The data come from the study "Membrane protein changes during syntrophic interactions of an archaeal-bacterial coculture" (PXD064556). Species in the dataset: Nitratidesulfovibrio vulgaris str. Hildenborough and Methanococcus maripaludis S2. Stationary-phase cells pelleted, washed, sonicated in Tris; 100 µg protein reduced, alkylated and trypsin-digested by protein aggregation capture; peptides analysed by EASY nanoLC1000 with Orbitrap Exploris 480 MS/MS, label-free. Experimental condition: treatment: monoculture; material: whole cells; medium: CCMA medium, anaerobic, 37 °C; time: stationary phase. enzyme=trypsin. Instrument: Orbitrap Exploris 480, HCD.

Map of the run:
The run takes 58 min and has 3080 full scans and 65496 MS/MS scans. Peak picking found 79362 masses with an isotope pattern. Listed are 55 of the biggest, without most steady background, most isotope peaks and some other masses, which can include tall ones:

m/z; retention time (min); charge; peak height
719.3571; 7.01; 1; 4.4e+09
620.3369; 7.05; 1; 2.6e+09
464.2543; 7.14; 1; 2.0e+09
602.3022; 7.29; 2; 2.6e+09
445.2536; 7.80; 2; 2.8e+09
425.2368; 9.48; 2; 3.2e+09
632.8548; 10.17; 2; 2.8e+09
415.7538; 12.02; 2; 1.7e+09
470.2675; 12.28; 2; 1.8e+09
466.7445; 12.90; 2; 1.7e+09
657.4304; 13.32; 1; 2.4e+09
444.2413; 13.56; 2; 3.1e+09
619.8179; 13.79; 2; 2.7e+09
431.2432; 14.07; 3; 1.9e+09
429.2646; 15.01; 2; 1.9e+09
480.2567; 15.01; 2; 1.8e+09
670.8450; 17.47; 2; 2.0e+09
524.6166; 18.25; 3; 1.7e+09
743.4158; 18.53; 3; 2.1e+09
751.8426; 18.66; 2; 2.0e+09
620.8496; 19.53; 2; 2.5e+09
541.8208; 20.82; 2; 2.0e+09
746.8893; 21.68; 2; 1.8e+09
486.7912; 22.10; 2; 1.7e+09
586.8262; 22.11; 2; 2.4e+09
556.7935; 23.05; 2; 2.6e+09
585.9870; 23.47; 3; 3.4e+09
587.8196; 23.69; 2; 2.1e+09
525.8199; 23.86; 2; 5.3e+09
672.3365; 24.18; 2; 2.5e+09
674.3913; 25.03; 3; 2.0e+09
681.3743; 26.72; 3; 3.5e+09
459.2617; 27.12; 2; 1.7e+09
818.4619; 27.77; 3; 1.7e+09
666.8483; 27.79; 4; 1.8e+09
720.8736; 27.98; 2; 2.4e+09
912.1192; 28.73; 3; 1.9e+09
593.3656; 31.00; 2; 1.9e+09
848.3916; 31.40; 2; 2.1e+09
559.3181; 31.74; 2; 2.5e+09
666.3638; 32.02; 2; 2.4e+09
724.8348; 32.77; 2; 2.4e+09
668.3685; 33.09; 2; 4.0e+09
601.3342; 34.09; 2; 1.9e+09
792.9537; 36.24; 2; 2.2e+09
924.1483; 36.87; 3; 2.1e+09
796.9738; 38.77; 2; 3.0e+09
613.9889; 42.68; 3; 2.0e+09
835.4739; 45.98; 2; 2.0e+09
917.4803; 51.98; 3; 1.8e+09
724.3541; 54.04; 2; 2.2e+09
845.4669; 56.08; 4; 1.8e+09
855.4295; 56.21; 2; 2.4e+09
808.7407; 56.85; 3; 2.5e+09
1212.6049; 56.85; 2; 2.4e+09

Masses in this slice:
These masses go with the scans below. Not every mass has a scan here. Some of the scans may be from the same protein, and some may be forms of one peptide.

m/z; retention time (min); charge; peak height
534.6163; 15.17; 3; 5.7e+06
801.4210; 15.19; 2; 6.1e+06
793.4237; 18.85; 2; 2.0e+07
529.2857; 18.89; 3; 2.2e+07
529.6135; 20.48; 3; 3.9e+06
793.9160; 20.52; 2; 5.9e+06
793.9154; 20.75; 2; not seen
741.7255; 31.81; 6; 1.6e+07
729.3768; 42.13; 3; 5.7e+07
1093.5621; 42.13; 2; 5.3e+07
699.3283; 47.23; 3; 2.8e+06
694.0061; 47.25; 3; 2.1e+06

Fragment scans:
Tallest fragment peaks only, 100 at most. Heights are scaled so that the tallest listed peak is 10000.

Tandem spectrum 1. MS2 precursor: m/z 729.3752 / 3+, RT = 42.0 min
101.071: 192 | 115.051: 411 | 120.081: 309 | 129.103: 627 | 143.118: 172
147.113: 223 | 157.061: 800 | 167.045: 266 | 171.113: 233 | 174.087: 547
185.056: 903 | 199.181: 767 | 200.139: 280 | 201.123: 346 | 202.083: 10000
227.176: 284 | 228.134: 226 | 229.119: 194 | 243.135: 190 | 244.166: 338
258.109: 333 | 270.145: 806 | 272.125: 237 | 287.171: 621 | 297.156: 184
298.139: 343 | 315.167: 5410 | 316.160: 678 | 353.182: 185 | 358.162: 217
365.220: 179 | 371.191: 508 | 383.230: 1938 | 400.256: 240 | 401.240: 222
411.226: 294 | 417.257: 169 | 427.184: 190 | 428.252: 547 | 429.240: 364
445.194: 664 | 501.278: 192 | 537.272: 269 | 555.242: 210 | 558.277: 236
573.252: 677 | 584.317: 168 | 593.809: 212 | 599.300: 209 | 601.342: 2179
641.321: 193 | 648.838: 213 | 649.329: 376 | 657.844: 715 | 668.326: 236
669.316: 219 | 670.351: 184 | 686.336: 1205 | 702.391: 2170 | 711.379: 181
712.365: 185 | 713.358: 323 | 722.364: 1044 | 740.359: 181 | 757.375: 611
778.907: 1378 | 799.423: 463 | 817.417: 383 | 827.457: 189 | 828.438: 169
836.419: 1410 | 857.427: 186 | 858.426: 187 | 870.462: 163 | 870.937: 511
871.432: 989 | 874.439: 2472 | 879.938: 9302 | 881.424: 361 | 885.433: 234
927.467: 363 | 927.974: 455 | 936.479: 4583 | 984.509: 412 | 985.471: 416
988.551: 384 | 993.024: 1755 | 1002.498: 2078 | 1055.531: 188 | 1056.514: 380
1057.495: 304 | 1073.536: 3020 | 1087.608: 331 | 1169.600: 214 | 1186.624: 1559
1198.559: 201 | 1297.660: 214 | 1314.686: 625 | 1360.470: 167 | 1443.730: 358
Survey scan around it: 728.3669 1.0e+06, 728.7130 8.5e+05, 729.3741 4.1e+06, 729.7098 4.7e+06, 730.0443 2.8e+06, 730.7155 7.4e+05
Fragment annotation:
y1+ 147.113
y3+ 417.257
y5+ 601.342
y6+ 702.391
y7+ 817.417
y8+ 874.439
y9+ 1002.498
y10+ 1073.536
y10++ 537.272
y11+ 1186.624
y11++ 593.809
y12+ 1314.686
y12++ 657.844
y13+ 1443.730
y13++ 722.364
y14++ 778.907
y15++ 836.419
y16++ 879.938
y17++ 936.479
y18++ 993.024
b2+ 202.083
b3+ 315.167
b4+ 428.252
y1-H2O+ 129.103
y5-NH3+ 584.317
y9-NH3+ 985.471
y10-H2O+ 1055.531
y10-NH3+ 1056.514
y11-NH3+ 1169.600
y12-NH3+ 1297.660
y12-H2O++ 648.838
y12-NH3++ 649.329
y13-H2O++ 713.358
y16-H2O++ 870.937
y17-H2O++ 927.467
y17-NH3++ 927.974
y18-NH3++ 984.509
b2-NH3+ 185.056
b3-H2O+ 297.156
b3-NH3+ 298.139
b4-NH3+ 411.226
a2+ 174.087
a3+ 287.171
a4+ 400.256
int LI-CO 199.181
int NL-CO 200.139
int IS 201.123
int LI 227.176
int NL 228.134
int DI 229.119
int IE 243.135
int EQ 258.109
int IEQ-H2O 353.182
int DIE 358.162
int IEQ 371.191
int SDIE 445.194
Q immonium 101.071
y16-H2O++ isotope 871.432
Peptide candidates:
1. SNLISDIEQLAQGDTPSNRK [99%]
From: ABC transporter ATPase subunit (MMP0272, Q6M0J8)

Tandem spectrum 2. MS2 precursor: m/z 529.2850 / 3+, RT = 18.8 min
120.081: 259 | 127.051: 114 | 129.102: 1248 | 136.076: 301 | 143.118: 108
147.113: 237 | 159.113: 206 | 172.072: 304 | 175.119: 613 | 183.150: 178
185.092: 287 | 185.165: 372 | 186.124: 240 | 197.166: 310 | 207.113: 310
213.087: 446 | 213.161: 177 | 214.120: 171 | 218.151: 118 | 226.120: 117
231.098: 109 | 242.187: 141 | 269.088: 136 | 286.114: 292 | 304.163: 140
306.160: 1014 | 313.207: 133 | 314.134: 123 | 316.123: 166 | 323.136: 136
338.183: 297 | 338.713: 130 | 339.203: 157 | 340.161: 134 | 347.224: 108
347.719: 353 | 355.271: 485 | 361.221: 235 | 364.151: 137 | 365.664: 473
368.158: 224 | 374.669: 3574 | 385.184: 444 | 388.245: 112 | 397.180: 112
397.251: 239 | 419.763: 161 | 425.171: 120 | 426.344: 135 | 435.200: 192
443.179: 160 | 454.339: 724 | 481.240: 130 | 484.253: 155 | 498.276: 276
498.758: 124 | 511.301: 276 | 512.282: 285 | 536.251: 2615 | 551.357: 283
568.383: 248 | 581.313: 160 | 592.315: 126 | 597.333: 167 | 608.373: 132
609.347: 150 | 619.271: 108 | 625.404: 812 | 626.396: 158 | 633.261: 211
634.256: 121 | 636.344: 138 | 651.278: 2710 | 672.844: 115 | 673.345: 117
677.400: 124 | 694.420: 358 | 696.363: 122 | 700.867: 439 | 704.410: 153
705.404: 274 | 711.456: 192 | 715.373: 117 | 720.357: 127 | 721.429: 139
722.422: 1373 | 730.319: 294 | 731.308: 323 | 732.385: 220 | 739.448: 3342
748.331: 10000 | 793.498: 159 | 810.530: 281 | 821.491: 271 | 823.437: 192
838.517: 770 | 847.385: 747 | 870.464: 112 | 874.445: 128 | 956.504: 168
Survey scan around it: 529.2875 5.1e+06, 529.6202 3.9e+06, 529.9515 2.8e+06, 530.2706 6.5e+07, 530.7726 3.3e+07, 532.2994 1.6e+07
Fragment annotation:
y1+ 175.119
y2+ 306.160
y3+ 435.200
y4+ 536.251
y5+ 651.278
y6+ 748.331
y6++ 374.669
b2+ 242.187
b3+ 355.271
b4+ 454.339
b5+ 568.383
b6+ 625.404
b6++ 313.207
b7+ 739.448
b8+ 838.517
b8++ 419.763
y5-H2O+ 633.261
y5-NH3+ 634.256
y6-H2O+ 730.319
y6-NH3+ 731.308
y6-H2O++ 365.664
b5-NH3+ 551.357
b6-NH3+ 608.373
b7-NH3+ 722.422
b7-H2O++ 361.221
b8-NH3+ 821.491
a4+ 426.344
a7+ 711.456
int NG 172.072
int PD-CO 185.092
int LV-CO 185.165
int VN-CO 186.124
int PD 213.087
int LV 213.161
int VN 214.120
int TE 231.098
int NGN 286.114
int PDT 314.134
int VNGN 385.184
int PDTE 443.179
Peptide candidates:
1. KILVNGNVPDTEMR [99%]
From: ABC transporter ATPase subunit (MMP0272, Q6M0J8)

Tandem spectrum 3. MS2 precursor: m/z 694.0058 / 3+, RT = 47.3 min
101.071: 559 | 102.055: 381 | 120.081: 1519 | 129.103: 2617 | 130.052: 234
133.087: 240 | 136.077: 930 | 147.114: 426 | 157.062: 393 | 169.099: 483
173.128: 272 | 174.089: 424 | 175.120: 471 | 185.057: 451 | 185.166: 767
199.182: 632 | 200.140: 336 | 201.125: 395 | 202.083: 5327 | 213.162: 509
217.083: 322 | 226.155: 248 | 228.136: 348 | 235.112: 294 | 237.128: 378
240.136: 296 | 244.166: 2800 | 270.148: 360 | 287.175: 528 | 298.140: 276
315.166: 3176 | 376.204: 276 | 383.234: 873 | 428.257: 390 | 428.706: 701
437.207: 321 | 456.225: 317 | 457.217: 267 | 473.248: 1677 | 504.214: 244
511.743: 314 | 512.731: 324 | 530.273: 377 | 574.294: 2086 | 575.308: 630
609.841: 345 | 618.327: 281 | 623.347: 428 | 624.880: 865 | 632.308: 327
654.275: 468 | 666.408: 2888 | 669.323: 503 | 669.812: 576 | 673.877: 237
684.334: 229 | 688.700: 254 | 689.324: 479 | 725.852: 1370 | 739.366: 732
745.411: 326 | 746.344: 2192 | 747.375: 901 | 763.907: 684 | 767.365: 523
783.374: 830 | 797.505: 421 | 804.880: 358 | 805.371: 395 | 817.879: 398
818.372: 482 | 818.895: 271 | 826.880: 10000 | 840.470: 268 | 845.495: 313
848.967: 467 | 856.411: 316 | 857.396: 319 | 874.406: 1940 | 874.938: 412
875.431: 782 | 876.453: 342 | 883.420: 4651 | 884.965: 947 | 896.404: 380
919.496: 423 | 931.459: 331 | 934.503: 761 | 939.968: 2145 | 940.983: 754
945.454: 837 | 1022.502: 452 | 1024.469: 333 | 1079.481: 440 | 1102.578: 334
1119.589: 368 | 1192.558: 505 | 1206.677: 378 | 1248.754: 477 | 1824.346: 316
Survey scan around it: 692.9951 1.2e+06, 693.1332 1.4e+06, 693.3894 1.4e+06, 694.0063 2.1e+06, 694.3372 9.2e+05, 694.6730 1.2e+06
Relative to scan 1, the neutral mass is about 106.11 Da lighter. The peaks in common include that scan's b2+, b3+ and b4+. Moved by the same mass, divided by the ion's charge: scan 1's y14++ to 725.852 (y13++ here), y15++ to 783.374 (y14++ here), y16++ to 826.880 (y15++ here), y17++ to 883.420 (y16++ here), y18++ to 939.968 (y17++ here).
Fragment annotation:
y1+ 175.120
y4+ 473.248
y4++ 237.128
y5+ 574.294
y6+ 689.324
y7+ 746.344
y8+ 874.406
y9+ 945.454
y13++ 725.852
y14++ 783.374
y15++ 826.880
y16++ 883.420
y17++ 939.968
b2+ 202.083
b3+ 315.166
b4+ 428.257
y4-NH3+ 456.225
y8-H2O++ 428.706
y15-H2O++ 817.879
y15-NH3++ 818.372
y17-NH3++ 931.459
b2-NH3+ 185.057
b3-NH3+ 298.140
a2+ 174.089
a3+ 287.175
int IS-CO 173.128
int NL-CO 200.140
int IS 201.125
int DT 217.083
int NL 228.136
Q immonium 101.071
Peptide candidates:
1. SNLISDIEQLAQGDTPSNR with a sodium ion in place of a proton (+21.982 Da) (unlocalised) [90%]
From: ABC transporter ATPase subunit (MMP0272, Q6M0J8)

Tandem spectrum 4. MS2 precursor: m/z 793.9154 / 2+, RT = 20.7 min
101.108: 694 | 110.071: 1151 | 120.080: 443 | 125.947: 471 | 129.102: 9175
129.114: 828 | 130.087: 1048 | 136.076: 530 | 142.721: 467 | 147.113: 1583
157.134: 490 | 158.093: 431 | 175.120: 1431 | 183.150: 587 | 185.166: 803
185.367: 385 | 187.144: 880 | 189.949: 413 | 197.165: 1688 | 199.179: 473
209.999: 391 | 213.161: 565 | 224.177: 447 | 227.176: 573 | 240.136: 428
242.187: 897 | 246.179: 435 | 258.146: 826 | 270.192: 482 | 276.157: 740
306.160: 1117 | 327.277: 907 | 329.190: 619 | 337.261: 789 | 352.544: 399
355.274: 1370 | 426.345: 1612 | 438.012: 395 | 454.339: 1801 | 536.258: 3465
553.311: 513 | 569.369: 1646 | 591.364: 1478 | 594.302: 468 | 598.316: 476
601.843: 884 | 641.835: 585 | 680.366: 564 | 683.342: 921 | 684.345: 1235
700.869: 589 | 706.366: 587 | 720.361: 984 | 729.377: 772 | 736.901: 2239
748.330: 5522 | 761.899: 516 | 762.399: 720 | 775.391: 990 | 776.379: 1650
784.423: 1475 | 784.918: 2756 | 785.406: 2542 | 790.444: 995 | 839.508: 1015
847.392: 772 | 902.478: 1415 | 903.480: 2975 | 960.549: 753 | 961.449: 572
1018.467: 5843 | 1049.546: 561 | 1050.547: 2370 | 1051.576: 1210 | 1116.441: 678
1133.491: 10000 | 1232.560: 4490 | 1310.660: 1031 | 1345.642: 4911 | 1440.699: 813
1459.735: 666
Against scan 2, this peptide measures about 0.98 Da heavier. The peaks in common include scan 2's b2+, b3+, b4+, y1+, y2+, y4+ and y6+. Moved by the same mass: scan 2's b5+ to 569.369, b8+ to 839.508.
Fragment annotation:
y1+ 175.120
y2+ 306.160
y4+ 536.258
y6+ 748.330
y7+ 847.392
y8+ 961.449
y9+ 1018.467
y10+ 1133.491
y11+ 1232.560
y12+ 1345.642
b2+ 242.187
b3+ 355.274
b4+ 454.339
b5+ 569.369
b8+ 839.508
b10+ 1051.576
y1-NH3+ 158.093
y13-H2O+ 1440.699
b2-H2O+ 224.177
b3-H2O+ 337.261
a1+ 101.108
a3+ 327.277
a4+ 426.345
parent-H2O++ 784.918
parent-NH3++ 785.406
int LV-CO 185.166
int IL-CO 199.179
int LV 213.161
int IL 227.176
R immonium 129.114
Peptide candidates:
1. KILVN[+0.9840]GNVPDTEMR [99%]
From: ABC transporter ATPase subunit (MMP0272, Q6M0J8)

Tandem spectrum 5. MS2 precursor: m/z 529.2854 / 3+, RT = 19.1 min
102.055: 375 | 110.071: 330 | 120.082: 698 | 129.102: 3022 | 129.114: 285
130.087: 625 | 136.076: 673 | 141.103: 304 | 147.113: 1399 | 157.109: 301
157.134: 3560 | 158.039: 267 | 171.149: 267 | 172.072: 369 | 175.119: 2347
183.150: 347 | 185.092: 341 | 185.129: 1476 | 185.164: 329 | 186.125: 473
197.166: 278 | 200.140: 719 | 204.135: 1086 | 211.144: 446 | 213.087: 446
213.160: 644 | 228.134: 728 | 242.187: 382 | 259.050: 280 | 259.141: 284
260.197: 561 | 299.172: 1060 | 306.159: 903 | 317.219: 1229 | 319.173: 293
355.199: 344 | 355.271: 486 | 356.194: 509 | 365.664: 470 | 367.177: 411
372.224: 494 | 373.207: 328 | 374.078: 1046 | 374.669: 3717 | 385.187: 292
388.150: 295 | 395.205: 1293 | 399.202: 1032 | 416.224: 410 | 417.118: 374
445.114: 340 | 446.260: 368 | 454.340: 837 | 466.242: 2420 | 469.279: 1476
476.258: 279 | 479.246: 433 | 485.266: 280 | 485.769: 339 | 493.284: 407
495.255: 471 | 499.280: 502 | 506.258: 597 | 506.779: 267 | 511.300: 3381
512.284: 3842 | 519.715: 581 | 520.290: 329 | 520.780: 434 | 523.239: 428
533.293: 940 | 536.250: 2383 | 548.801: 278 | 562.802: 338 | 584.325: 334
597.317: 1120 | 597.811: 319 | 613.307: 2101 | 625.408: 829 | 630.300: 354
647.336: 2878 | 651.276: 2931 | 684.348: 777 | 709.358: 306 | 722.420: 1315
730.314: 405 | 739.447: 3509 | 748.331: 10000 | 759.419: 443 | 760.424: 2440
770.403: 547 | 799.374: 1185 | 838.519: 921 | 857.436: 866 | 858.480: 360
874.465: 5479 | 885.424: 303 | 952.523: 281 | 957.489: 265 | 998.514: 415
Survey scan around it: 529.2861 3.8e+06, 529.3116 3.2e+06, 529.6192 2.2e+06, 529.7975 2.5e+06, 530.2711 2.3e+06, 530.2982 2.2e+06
Same precursor as scan 2 and at about the same time. The peaks in common include scan 2's b7+, b8+, y1+, y2+, y4+, y5+, y6+ and y6++.
Fragment annotation:
y1+ 175.119
y2+ 306.159
y4+ 536.250
y5+ 651.276
y6+ 748.331
y6++ 374.669
b2+ 242.187
b3+ 355.271
b4+ 454.340
b6+ 625.408
b7+ 739.447
b8+ 838.519
y1-H2O+ 157.109
y6-H2O+ 730.314
y6-H2O++ 365.664
b7-NH3+ 722.420
E immonium 102.055
R immonium 129.114
Peptide candidates:
1. KILVNGNVPDTEMR [99%]
From: ABC transporter ATPase subunit (MMP0272, Q6M0J8)
Likely co-fragmented peptide: ALNINSGEIK [z=2] - y1+ 147.113, b2+ 185.129, y2+ 260.197, b3+ 299.172, y4+ 446.260, y5+ 533.293, y6+ 647.336, y7+ 760.424, y8+ 874.465

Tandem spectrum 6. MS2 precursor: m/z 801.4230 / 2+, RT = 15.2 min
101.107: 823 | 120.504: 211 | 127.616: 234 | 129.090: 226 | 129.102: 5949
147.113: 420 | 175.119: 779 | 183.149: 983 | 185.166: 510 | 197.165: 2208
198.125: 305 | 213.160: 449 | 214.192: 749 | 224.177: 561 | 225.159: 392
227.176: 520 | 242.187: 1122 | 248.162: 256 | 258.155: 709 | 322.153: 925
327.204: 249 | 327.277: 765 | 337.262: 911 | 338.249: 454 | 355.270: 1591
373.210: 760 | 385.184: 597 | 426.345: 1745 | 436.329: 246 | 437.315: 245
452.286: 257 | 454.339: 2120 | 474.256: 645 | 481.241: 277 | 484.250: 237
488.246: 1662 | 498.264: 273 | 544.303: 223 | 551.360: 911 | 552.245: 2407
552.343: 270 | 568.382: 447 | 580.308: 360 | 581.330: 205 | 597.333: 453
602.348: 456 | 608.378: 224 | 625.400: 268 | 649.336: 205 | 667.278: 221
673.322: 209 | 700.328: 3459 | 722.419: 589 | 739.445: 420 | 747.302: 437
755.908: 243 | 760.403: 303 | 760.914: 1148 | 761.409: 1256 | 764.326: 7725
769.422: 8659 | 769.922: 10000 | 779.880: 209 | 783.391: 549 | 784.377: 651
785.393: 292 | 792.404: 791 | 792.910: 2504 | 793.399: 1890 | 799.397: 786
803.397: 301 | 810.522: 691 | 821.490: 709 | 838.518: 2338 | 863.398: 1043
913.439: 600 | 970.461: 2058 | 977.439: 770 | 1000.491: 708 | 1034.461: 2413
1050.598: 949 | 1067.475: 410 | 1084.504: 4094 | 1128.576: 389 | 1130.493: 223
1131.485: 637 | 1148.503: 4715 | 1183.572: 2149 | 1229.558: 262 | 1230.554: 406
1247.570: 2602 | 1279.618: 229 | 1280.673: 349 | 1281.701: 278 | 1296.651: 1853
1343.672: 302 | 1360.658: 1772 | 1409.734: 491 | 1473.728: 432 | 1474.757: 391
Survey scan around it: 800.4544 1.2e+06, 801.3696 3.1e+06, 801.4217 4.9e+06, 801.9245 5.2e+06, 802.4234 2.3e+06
Compared with scan 5, the neutral mass is about 16.00 Da heavier. The peaks in common include that scan's b2+, b3+, b4+, b6+, b7+, b8+ and y1+. Shifted by that mass: that scan's y2+ to 322.153, y4+ to 552.245, y5+ to 667.278, y6+ to 764.326.
Fragment annotation:
y1+ 175.119
y2+ 322.153
y4+ 552.245
y5+ 667.278
y6+ 764.326
y7+ 863.398
y8+ 977.439
y9+ 1034.461
y10+ 1148.503
y11+ 1247.570
y12+ 1360.658
y13+ 1473.728
b2+ 242.187
b3+ 355.270
b4+ 454.339
b5+ 568.382
b6+ 625.400
b7+ 739.445
b8+ 838.518
b10+ 1050.598
b12+ 1280.673
y2-CH4SO+ 258.155
y4-CH4SO+ 488.246
y6-CH4SO+ 700.328
y6-NH3+ 747.302
y7-CH4SO+ 799.397
y8-CH4SO+ 913.439
y9-CH4SO+ 970.461
y10-CH4SO+ 1084.504
y10-H2O+ 1130.493
y10-NH3+ 1131.485
y11-CH4SO+ 1183.572
y11-H2O+ 1229.558
y11-NH3+ 1230.554
y12-CH4SO+ 1296.651
y13-CH4SO+ 1409.734
b2-H2O+ 224.177
b2-NH3+ 225.159
b3-H2O+ 337.262
b3-NH3+ 338.249
b4-H2O+ 436.329
b4-NH3+ 437.315
b5-NH3+ 551.360
b6-NH3+ 608.378
b7-NH3+ 722.419
b8-NH3+ 821.490
a1+ 101.107
a2+ 214.192
a3+ 327.277
a4+ 426.345
a8+ 810.522
parent-CH4SO++ 769.422
parent-H2O++ 792.404
parent-NH3++ 792.910
int LV-CO 185.166
int LV 213.160
int IL 227.176
int LVN 327.204
int VNGN 385.184
parent-CH4SO++ isotope 769.922
Peptide candidates:
1. KILVNGNVPDTEM[+15.9949]R [99%]
From: ABC transporter ATPase subunit (MMP0272, Q6M0J8)

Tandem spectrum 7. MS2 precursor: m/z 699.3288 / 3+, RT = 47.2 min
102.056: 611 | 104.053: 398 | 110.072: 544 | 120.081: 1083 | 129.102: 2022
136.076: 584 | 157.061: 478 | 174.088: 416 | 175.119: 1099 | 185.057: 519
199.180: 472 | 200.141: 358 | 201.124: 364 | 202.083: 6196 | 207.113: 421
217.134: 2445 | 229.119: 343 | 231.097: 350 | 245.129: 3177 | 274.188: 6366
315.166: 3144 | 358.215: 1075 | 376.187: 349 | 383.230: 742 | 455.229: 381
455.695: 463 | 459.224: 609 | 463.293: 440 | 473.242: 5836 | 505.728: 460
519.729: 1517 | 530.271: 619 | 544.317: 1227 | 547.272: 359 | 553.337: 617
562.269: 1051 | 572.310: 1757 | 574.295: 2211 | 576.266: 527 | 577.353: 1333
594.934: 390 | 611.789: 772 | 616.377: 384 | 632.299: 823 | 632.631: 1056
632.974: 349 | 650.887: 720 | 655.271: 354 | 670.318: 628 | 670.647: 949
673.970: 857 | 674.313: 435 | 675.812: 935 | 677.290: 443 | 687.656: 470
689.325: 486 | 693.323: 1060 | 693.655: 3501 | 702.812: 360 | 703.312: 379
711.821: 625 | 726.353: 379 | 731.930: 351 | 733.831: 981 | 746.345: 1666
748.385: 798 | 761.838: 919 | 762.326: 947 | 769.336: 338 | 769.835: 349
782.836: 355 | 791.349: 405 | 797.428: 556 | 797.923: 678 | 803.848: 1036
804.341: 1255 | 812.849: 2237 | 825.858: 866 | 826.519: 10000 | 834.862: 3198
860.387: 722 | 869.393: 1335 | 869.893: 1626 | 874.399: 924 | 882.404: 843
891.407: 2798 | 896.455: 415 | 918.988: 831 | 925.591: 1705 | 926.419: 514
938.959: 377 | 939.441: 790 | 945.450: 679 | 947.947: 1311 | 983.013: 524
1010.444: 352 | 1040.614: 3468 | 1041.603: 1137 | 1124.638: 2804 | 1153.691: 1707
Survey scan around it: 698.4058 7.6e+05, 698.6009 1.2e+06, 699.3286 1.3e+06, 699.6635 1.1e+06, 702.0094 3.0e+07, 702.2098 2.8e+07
Relative to scan 3, this peptide measures about 15.97 Da heavier. Shared peaks include scan 3's b3+, y1+, y4+, y5+, y6+, y7+, y8+ and y9+. Moved by the same mass, divided by the ion's charge: scan 3's y13++ to 733.831, y14++ to 791.349, y15++ to 834.862, y16++ to 891.407, y17++ to 947.947.
Fragment annotation:
y1+ 175.119
y3+ 376.187
y4+ 473.242
y5+ 574.295
y6+ 689.325
y7+ 746.345
y8+ 874.399
y9+ 945.450
y12++ 677.290
y13++ 733.831
y14++ 791.349
y15++ 834.862
y16++ 891.407
y17++ 947.947
y17+++ 632.299
y18+++ 670.318
b2+ 202.083
b3+ 315.166
y4-H2O+ 455.229
y14-NH3++ 782.836
y15-H2O++ 825.858
y16-H2O++ 882.404
y17-H2O++ 938.959
y17-NH3++ 939.441
b2-NH3+ 185.057
b7-NH3+ 726.353
a2+ 174.088
parent-H2O+++ 693.323
parent-NH3+++ 693.655
y17+++ isotope 632.631
y18+++ isotope 670.647
Peptide candidates:
1. SNLISDIEQLAQGDTPSNR with a potassium ion in place of a proton (+37.956 Da); the site is not settled [90%]
From: ABC transporter ATPase subunit (MMP0272, Q6M0J8)

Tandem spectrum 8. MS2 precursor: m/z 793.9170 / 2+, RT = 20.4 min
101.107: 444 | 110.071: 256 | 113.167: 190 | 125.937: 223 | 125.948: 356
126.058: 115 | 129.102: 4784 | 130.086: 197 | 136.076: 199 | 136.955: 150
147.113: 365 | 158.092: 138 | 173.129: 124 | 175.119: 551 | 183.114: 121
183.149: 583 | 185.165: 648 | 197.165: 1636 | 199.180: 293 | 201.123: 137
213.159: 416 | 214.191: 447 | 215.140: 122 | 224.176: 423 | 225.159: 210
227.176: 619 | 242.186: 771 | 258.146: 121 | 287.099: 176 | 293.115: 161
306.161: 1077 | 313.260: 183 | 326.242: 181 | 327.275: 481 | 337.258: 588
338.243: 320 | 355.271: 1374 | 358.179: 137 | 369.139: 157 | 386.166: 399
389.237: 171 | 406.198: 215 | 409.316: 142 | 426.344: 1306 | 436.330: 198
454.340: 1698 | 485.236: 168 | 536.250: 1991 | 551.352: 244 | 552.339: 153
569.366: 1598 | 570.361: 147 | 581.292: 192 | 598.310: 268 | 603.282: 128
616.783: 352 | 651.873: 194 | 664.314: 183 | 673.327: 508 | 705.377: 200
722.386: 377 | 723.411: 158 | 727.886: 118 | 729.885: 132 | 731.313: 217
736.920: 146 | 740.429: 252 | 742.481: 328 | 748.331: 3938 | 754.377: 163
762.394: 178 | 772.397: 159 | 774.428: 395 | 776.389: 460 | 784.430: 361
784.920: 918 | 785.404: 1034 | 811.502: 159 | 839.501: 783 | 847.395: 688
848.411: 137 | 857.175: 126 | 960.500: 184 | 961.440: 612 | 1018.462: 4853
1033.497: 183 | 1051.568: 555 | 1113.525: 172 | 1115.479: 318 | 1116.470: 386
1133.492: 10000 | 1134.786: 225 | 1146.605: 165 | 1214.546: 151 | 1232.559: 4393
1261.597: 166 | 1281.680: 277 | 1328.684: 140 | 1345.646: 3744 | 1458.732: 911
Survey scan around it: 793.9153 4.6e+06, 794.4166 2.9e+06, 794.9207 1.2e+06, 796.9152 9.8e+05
Same precursor as scan 4 and at about the same time. Shared peaks include scan 4's y4+, y6+, y7+, y8+, y9+, y10+, y11+ and y12+.
Fragment annotation:
y1+ 175.119
y2+ 306.161
y4+ 536.250
y6+ 748.331
y7+ 847.395
y8+ 961.440
y9+ 1018.462
y10+ 1133.492
y11+ 1232.559
y11++ 616.783
y12+ 1345.646
y12++ 673.327
y13+ 1458.732
b2+ 242.186
b3+ 355.271
b4+ 454.340
b5+ 569.366
b7+ 740.429
b8+ 839.501
b12+ 1281.680
y1-NH3+ 158.092
y10-H2O+ 1115.479
y10-NH3+ 1116.470
y11-H2O+ 1214.546
y12-H2O++ 664.314
b2-H2O+ 224.176
b2-NH3+ 225.159
b3-H2O+ 337.258
b3-NH3+ 338.243
b4-H2O+ 436.330
b5-H2O+ 551.352
b5-NH3+ 552.339
b7-NH3+ 723.411
a1+ 101.107
a2+ 214.191
a3+ 327.275
a4+ 426.344
a8+ 811.502
parent-NH3++ 785.404
int LV-CO 185.165
int IL-CO 199.180
int LV 213.159
int IL 227.176
int N[+0.9840]GN 287.099
int ILV 326.242
int VN[+0.9840]GN 386.166
Peptide candidates:
1. KILVN[+0.9840]GNVPDTEMR [99%]
From: ABC transporter ATPase subunit (MMP0272, Q6M0J8)

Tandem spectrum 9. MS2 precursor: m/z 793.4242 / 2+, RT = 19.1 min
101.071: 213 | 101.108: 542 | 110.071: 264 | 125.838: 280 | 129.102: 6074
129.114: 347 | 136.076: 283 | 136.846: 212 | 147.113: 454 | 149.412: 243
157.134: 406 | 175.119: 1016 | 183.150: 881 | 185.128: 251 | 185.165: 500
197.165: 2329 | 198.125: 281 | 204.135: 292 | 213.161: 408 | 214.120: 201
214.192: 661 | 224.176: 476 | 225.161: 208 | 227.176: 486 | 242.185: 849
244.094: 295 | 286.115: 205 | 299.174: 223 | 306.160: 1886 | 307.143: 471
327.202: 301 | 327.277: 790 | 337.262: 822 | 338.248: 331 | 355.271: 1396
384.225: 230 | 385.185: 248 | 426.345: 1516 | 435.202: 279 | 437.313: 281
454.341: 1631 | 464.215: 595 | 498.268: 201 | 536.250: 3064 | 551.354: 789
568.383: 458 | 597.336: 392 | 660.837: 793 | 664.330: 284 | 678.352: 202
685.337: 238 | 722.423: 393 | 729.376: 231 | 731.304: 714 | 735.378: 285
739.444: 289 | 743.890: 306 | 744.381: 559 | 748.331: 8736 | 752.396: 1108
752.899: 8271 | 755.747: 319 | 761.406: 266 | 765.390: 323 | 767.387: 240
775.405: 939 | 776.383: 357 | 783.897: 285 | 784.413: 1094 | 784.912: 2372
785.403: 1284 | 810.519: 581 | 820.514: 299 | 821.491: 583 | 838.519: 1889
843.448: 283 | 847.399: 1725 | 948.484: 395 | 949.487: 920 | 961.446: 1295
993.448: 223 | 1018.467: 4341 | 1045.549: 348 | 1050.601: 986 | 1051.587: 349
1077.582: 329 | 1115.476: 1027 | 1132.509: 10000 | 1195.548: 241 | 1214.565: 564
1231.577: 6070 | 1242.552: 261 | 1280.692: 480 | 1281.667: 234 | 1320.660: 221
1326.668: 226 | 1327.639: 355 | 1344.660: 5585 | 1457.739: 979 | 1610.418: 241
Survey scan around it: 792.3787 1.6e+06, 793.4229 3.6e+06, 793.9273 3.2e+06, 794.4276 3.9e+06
Same neutral mass as scan 5, in a different charge state and at about the same time. The peaks in common include scan 5's b3+, b4+, b7+, b8+, y1+, y2+, y4+ and y6+.
Fragment annotation:
y1+ 175.119
y2+ 306.160
y3+ 435.202
y4+ 536.250
y6+ 748.331
y7+ 847.399
y8+ 961.446
y9+ 1018.467
y10+ 1132.509
y11+ 1231.577
y12+ 1344.660
y13+ 1457.739
y13++ 729.376
b2+ 242.185
b3+ 355.271
b4+ 454.341
b5+ 568.383
b7+ 739.444
b8+ 838.519
b10+ 1050.601
b12+ 1280.692
y6-NH3+ 731.304
y10-NH3+ 1115.476
y11-NH3+ 1214.565
y12-H2O+ 1326.668
y12-NH3+ 1327.639
y12-NH3++ 664.330
b2-H2O+ 224.176
b2-NH3+ 225.161
b3-H2O+ 337.262
b3-NH3+ 338.248
b4-NH3+ 437.313
b5-NH3+ 551.354
b7-NH3+ 722.423
b8-H2O+ 820.514
b8-NH3+ 821.491
a1+ 101.108
a2+ 214.192
a3+ 327.277
a4+ 426.345
a8+ 810.519
parent-H2O++ 784.413
parent-NH3++ 784.912
int LV-CO 185.165
int LV 213.161
int VN 214.120
int IL 227.176
int NGN 286.115
int LVN 327.202
int LVNG 384.225
int VNGN 385.185
R immonium 129.114
Peptide candidates:
1. KILVNGNVPDTEMR [99%]
From: ABC transporter ATPase subunit (MMP0272, Q6M0J8)

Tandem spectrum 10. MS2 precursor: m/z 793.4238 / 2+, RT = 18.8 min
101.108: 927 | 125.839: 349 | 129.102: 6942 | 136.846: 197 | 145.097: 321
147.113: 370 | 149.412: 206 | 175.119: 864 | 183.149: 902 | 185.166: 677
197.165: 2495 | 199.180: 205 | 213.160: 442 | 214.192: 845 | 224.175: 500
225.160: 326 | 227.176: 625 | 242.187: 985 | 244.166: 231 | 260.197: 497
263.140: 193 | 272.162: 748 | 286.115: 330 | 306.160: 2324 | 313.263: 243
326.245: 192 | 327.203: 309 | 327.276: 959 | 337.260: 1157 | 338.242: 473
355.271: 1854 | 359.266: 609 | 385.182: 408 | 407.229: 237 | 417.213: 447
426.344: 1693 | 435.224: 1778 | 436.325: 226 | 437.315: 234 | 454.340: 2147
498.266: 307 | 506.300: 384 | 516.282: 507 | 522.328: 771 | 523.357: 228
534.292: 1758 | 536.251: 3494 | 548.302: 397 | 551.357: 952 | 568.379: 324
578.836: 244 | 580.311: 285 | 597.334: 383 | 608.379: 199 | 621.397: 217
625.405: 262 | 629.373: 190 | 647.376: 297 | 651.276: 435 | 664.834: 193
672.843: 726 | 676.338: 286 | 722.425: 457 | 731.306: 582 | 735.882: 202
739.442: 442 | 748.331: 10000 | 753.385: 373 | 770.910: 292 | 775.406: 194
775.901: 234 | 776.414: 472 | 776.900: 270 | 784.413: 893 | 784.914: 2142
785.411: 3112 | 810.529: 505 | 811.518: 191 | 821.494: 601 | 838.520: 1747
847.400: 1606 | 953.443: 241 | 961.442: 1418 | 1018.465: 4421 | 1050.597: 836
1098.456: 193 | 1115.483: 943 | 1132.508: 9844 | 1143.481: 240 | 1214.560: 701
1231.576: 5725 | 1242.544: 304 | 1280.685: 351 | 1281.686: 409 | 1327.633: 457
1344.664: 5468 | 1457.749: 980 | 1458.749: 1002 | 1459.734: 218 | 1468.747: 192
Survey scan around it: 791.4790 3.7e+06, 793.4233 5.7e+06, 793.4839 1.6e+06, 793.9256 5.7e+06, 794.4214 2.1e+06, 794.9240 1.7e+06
The same neutral mass as scan 2, in a different charge state and at about the same time. Recurring here: scan 2's b6+, b7+, b8+, y1+, y2+, y4+, y5+ and y6+.
Fragment annotation:
y1+ 175.119
y2+ 306.160
y4+ 536.251
y5+ 651.276
y6+ 748.331
y7+ 847.400
y8+ 961.442
y9+ 1018.465
y10+ 1132.508
y11+ 1231.576
y12+ 1344.664
y13+ 1457.749
b2+ 242.187
b3+ 355.271
b4+ 454.340
b5+ 568.379
b6+ 625.405
b7+ 739.442
b8+ 838.520
b10+ 1050.597
b12+ 1280.685
y6-NH3+ 731.306
y10-NH3+ 1115.483
y11-NH3+ 1214.560
y12-NH3+ 1327.633
b2-H2O+ 224.175
b2-NH3+ 225.160
b3-H2O+ 337.260
b3-NH3+ 338.242
b4-H2O+ 436.325
b4-NH3+ 437.315
b5-NH3+ 551.357
b6-NH3+ 608.379
b7-NH3+ 722.425
b8-NH3+ 821.494
a1+ 101.108
a2+ 214.192
a3+ 327.276
a4+ 426.344
parent-H2O++ 784.413
parent-NH3++ 784.914
int LV-CO 185.166
int IL-CO 199.180
int LV 213.160
int IL 227.176
int NGN 286.115
int ILV 326.245
int LVN 327.203
int VNGN 385.182
parent-NH3++ isotope 785.411
b12+ isotope 1281.686
y13+ isotope 1458.749
Peptide candidates:
1. KILVNGNVPDTEMR [99%]
From: ABC transporter ATPase subunit (MMP0272, Q6M0J8)

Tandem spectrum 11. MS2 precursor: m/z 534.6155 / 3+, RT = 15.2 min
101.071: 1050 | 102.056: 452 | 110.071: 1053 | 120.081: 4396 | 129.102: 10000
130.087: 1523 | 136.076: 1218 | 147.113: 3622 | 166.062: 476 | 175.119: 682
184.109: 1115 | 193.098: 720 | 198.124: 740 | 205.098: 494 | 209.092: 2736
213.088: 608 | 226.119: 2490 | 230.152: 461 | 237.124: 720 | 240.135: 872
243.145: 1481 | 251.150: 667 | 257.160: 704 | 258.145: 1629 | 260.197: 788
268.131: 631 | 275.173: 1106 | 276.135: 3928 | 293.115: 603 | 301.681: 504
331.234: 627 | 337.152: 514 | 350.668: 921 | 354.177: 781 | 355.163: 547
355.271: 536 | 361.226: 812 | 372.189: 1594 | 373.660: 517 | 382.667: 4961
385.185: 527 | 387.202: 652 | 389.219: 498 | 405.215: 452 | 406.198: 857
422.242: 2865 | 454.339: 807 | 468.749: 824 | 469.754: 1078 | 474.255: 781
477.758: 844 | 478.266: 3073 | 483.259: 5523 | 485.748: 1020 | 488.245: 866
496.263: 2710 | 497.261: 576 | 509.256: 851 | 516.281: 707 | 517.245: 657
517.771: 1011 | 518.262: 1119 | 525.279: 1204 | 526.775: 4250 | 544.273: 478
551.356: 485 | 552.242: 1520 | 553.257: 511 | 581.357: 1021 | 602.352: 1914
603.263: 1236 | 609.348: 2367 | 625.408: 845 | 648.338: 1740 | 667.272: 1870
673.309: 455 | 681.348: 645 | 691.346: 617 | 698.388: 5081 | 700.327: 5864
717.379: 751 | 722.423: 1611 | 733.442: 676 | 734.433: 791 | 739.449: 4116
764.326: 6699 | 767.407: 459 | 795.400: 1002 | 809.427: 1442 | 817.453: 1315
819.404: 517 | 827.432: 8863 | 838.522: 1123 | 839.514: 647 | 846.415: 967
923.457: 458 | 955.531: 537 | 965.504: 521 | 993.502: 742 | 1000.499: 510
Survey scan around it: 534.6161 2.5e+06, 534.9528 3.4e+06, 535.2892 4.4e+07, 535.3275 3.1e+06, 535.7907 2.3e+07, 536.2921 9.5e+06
The same neutral mass as scan 6, in a different charge state and at about the same time. Shared peaks include scan 6's b4+, b6+, b7+, b8+, y1+, y4+, y5+ and y6+.
Fragment annotation:
y1+ 175.119
y4+ 552.242
y5+ 667.272
y6+ 764.326
y6++ 382.667
b3+ 355.271
b4+ 454.339
b6+ 625.408
b7+ 739.449
b8+ 838.522
y3-CH4SO+ 387.202
y4-CH4SO+ 488.245
y6-CH4SO+ 700.327
y6-CH4SO++ 350.668
y6-H2O++ 373.660
b5-NH3+ 551.356
b7-NH3+ 722.423
b7-H2O++ 361.226
E immonium 102.056
Peptide candidates:
1. KILVNGNVPDTEM[+15.9949]R [99%]
From: ABC transporter ATPase subunit (MMP0272, Q6M0J8)

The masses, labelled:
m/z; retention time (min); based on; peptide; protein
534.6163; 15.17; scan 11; KILVNGNVPDTEM[+15.9949]R; ABC transporter ATPase subunit (Q6M0J8)
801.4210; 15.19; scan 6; KILVNGNVPDTEM[+15.9949]R; ABC transporter ATPase subunit (Q6M0J8)
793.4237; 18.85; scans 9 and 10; KILVNGNVPDTEMR; ABC transporter ATPase subunit (Q6M0J8)
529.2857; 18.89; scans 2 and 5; KILVNGNVPDTEMR; ABC transporter ATPase subunit (Q6M0J8)
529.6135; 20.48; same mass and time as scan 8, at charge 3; KILVN[+0.9840]GNVPDTEMR; ABC transporter ATPase subunit (Q6M0J8)
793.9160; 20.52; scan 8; KILVN[+0.9840]GNVPDTEMR; ABC transporter ATPase subunit (Q6M0J8)
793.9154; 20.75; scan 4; KILVN[+0.9840]GNVPDTEMR; ABC transporter ATPase subunit (Q6M0J8)
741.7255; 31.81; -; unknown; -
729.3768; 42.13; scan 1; SNLISDIEQLAQGDTPSNRK; ABC transporter ATPase subunit (Q6M0J8)
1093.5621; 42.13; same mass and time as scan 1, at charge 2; SNLISDIEQLAQGDTPSNRK; ABC transporter ATPase subunit (Q6M0J8)
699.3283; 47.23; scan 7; SNLISDIEQLAQGDTPSNR with a potassium ion in place of a proton (+37.956 Da) (unlocalised); ABC transporter ATPase subunit (Q6M0J8)
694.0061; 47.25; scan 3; SNLISDIEQLAQGDTPSNR plus a sodium ion in place of a proton (+21.982 Da), site not determined; ABC transporter ATPase subunit (Q6M0J8)

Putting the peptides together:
- Scans 1, 2, 3, 4, 5, 6, 7, 8, 9, 10 and 11: 3 peptides of ABC transporter ATPase subunit (MMP0272, Q6M0J8). These scans cover residues 43-75 of its 263 residues.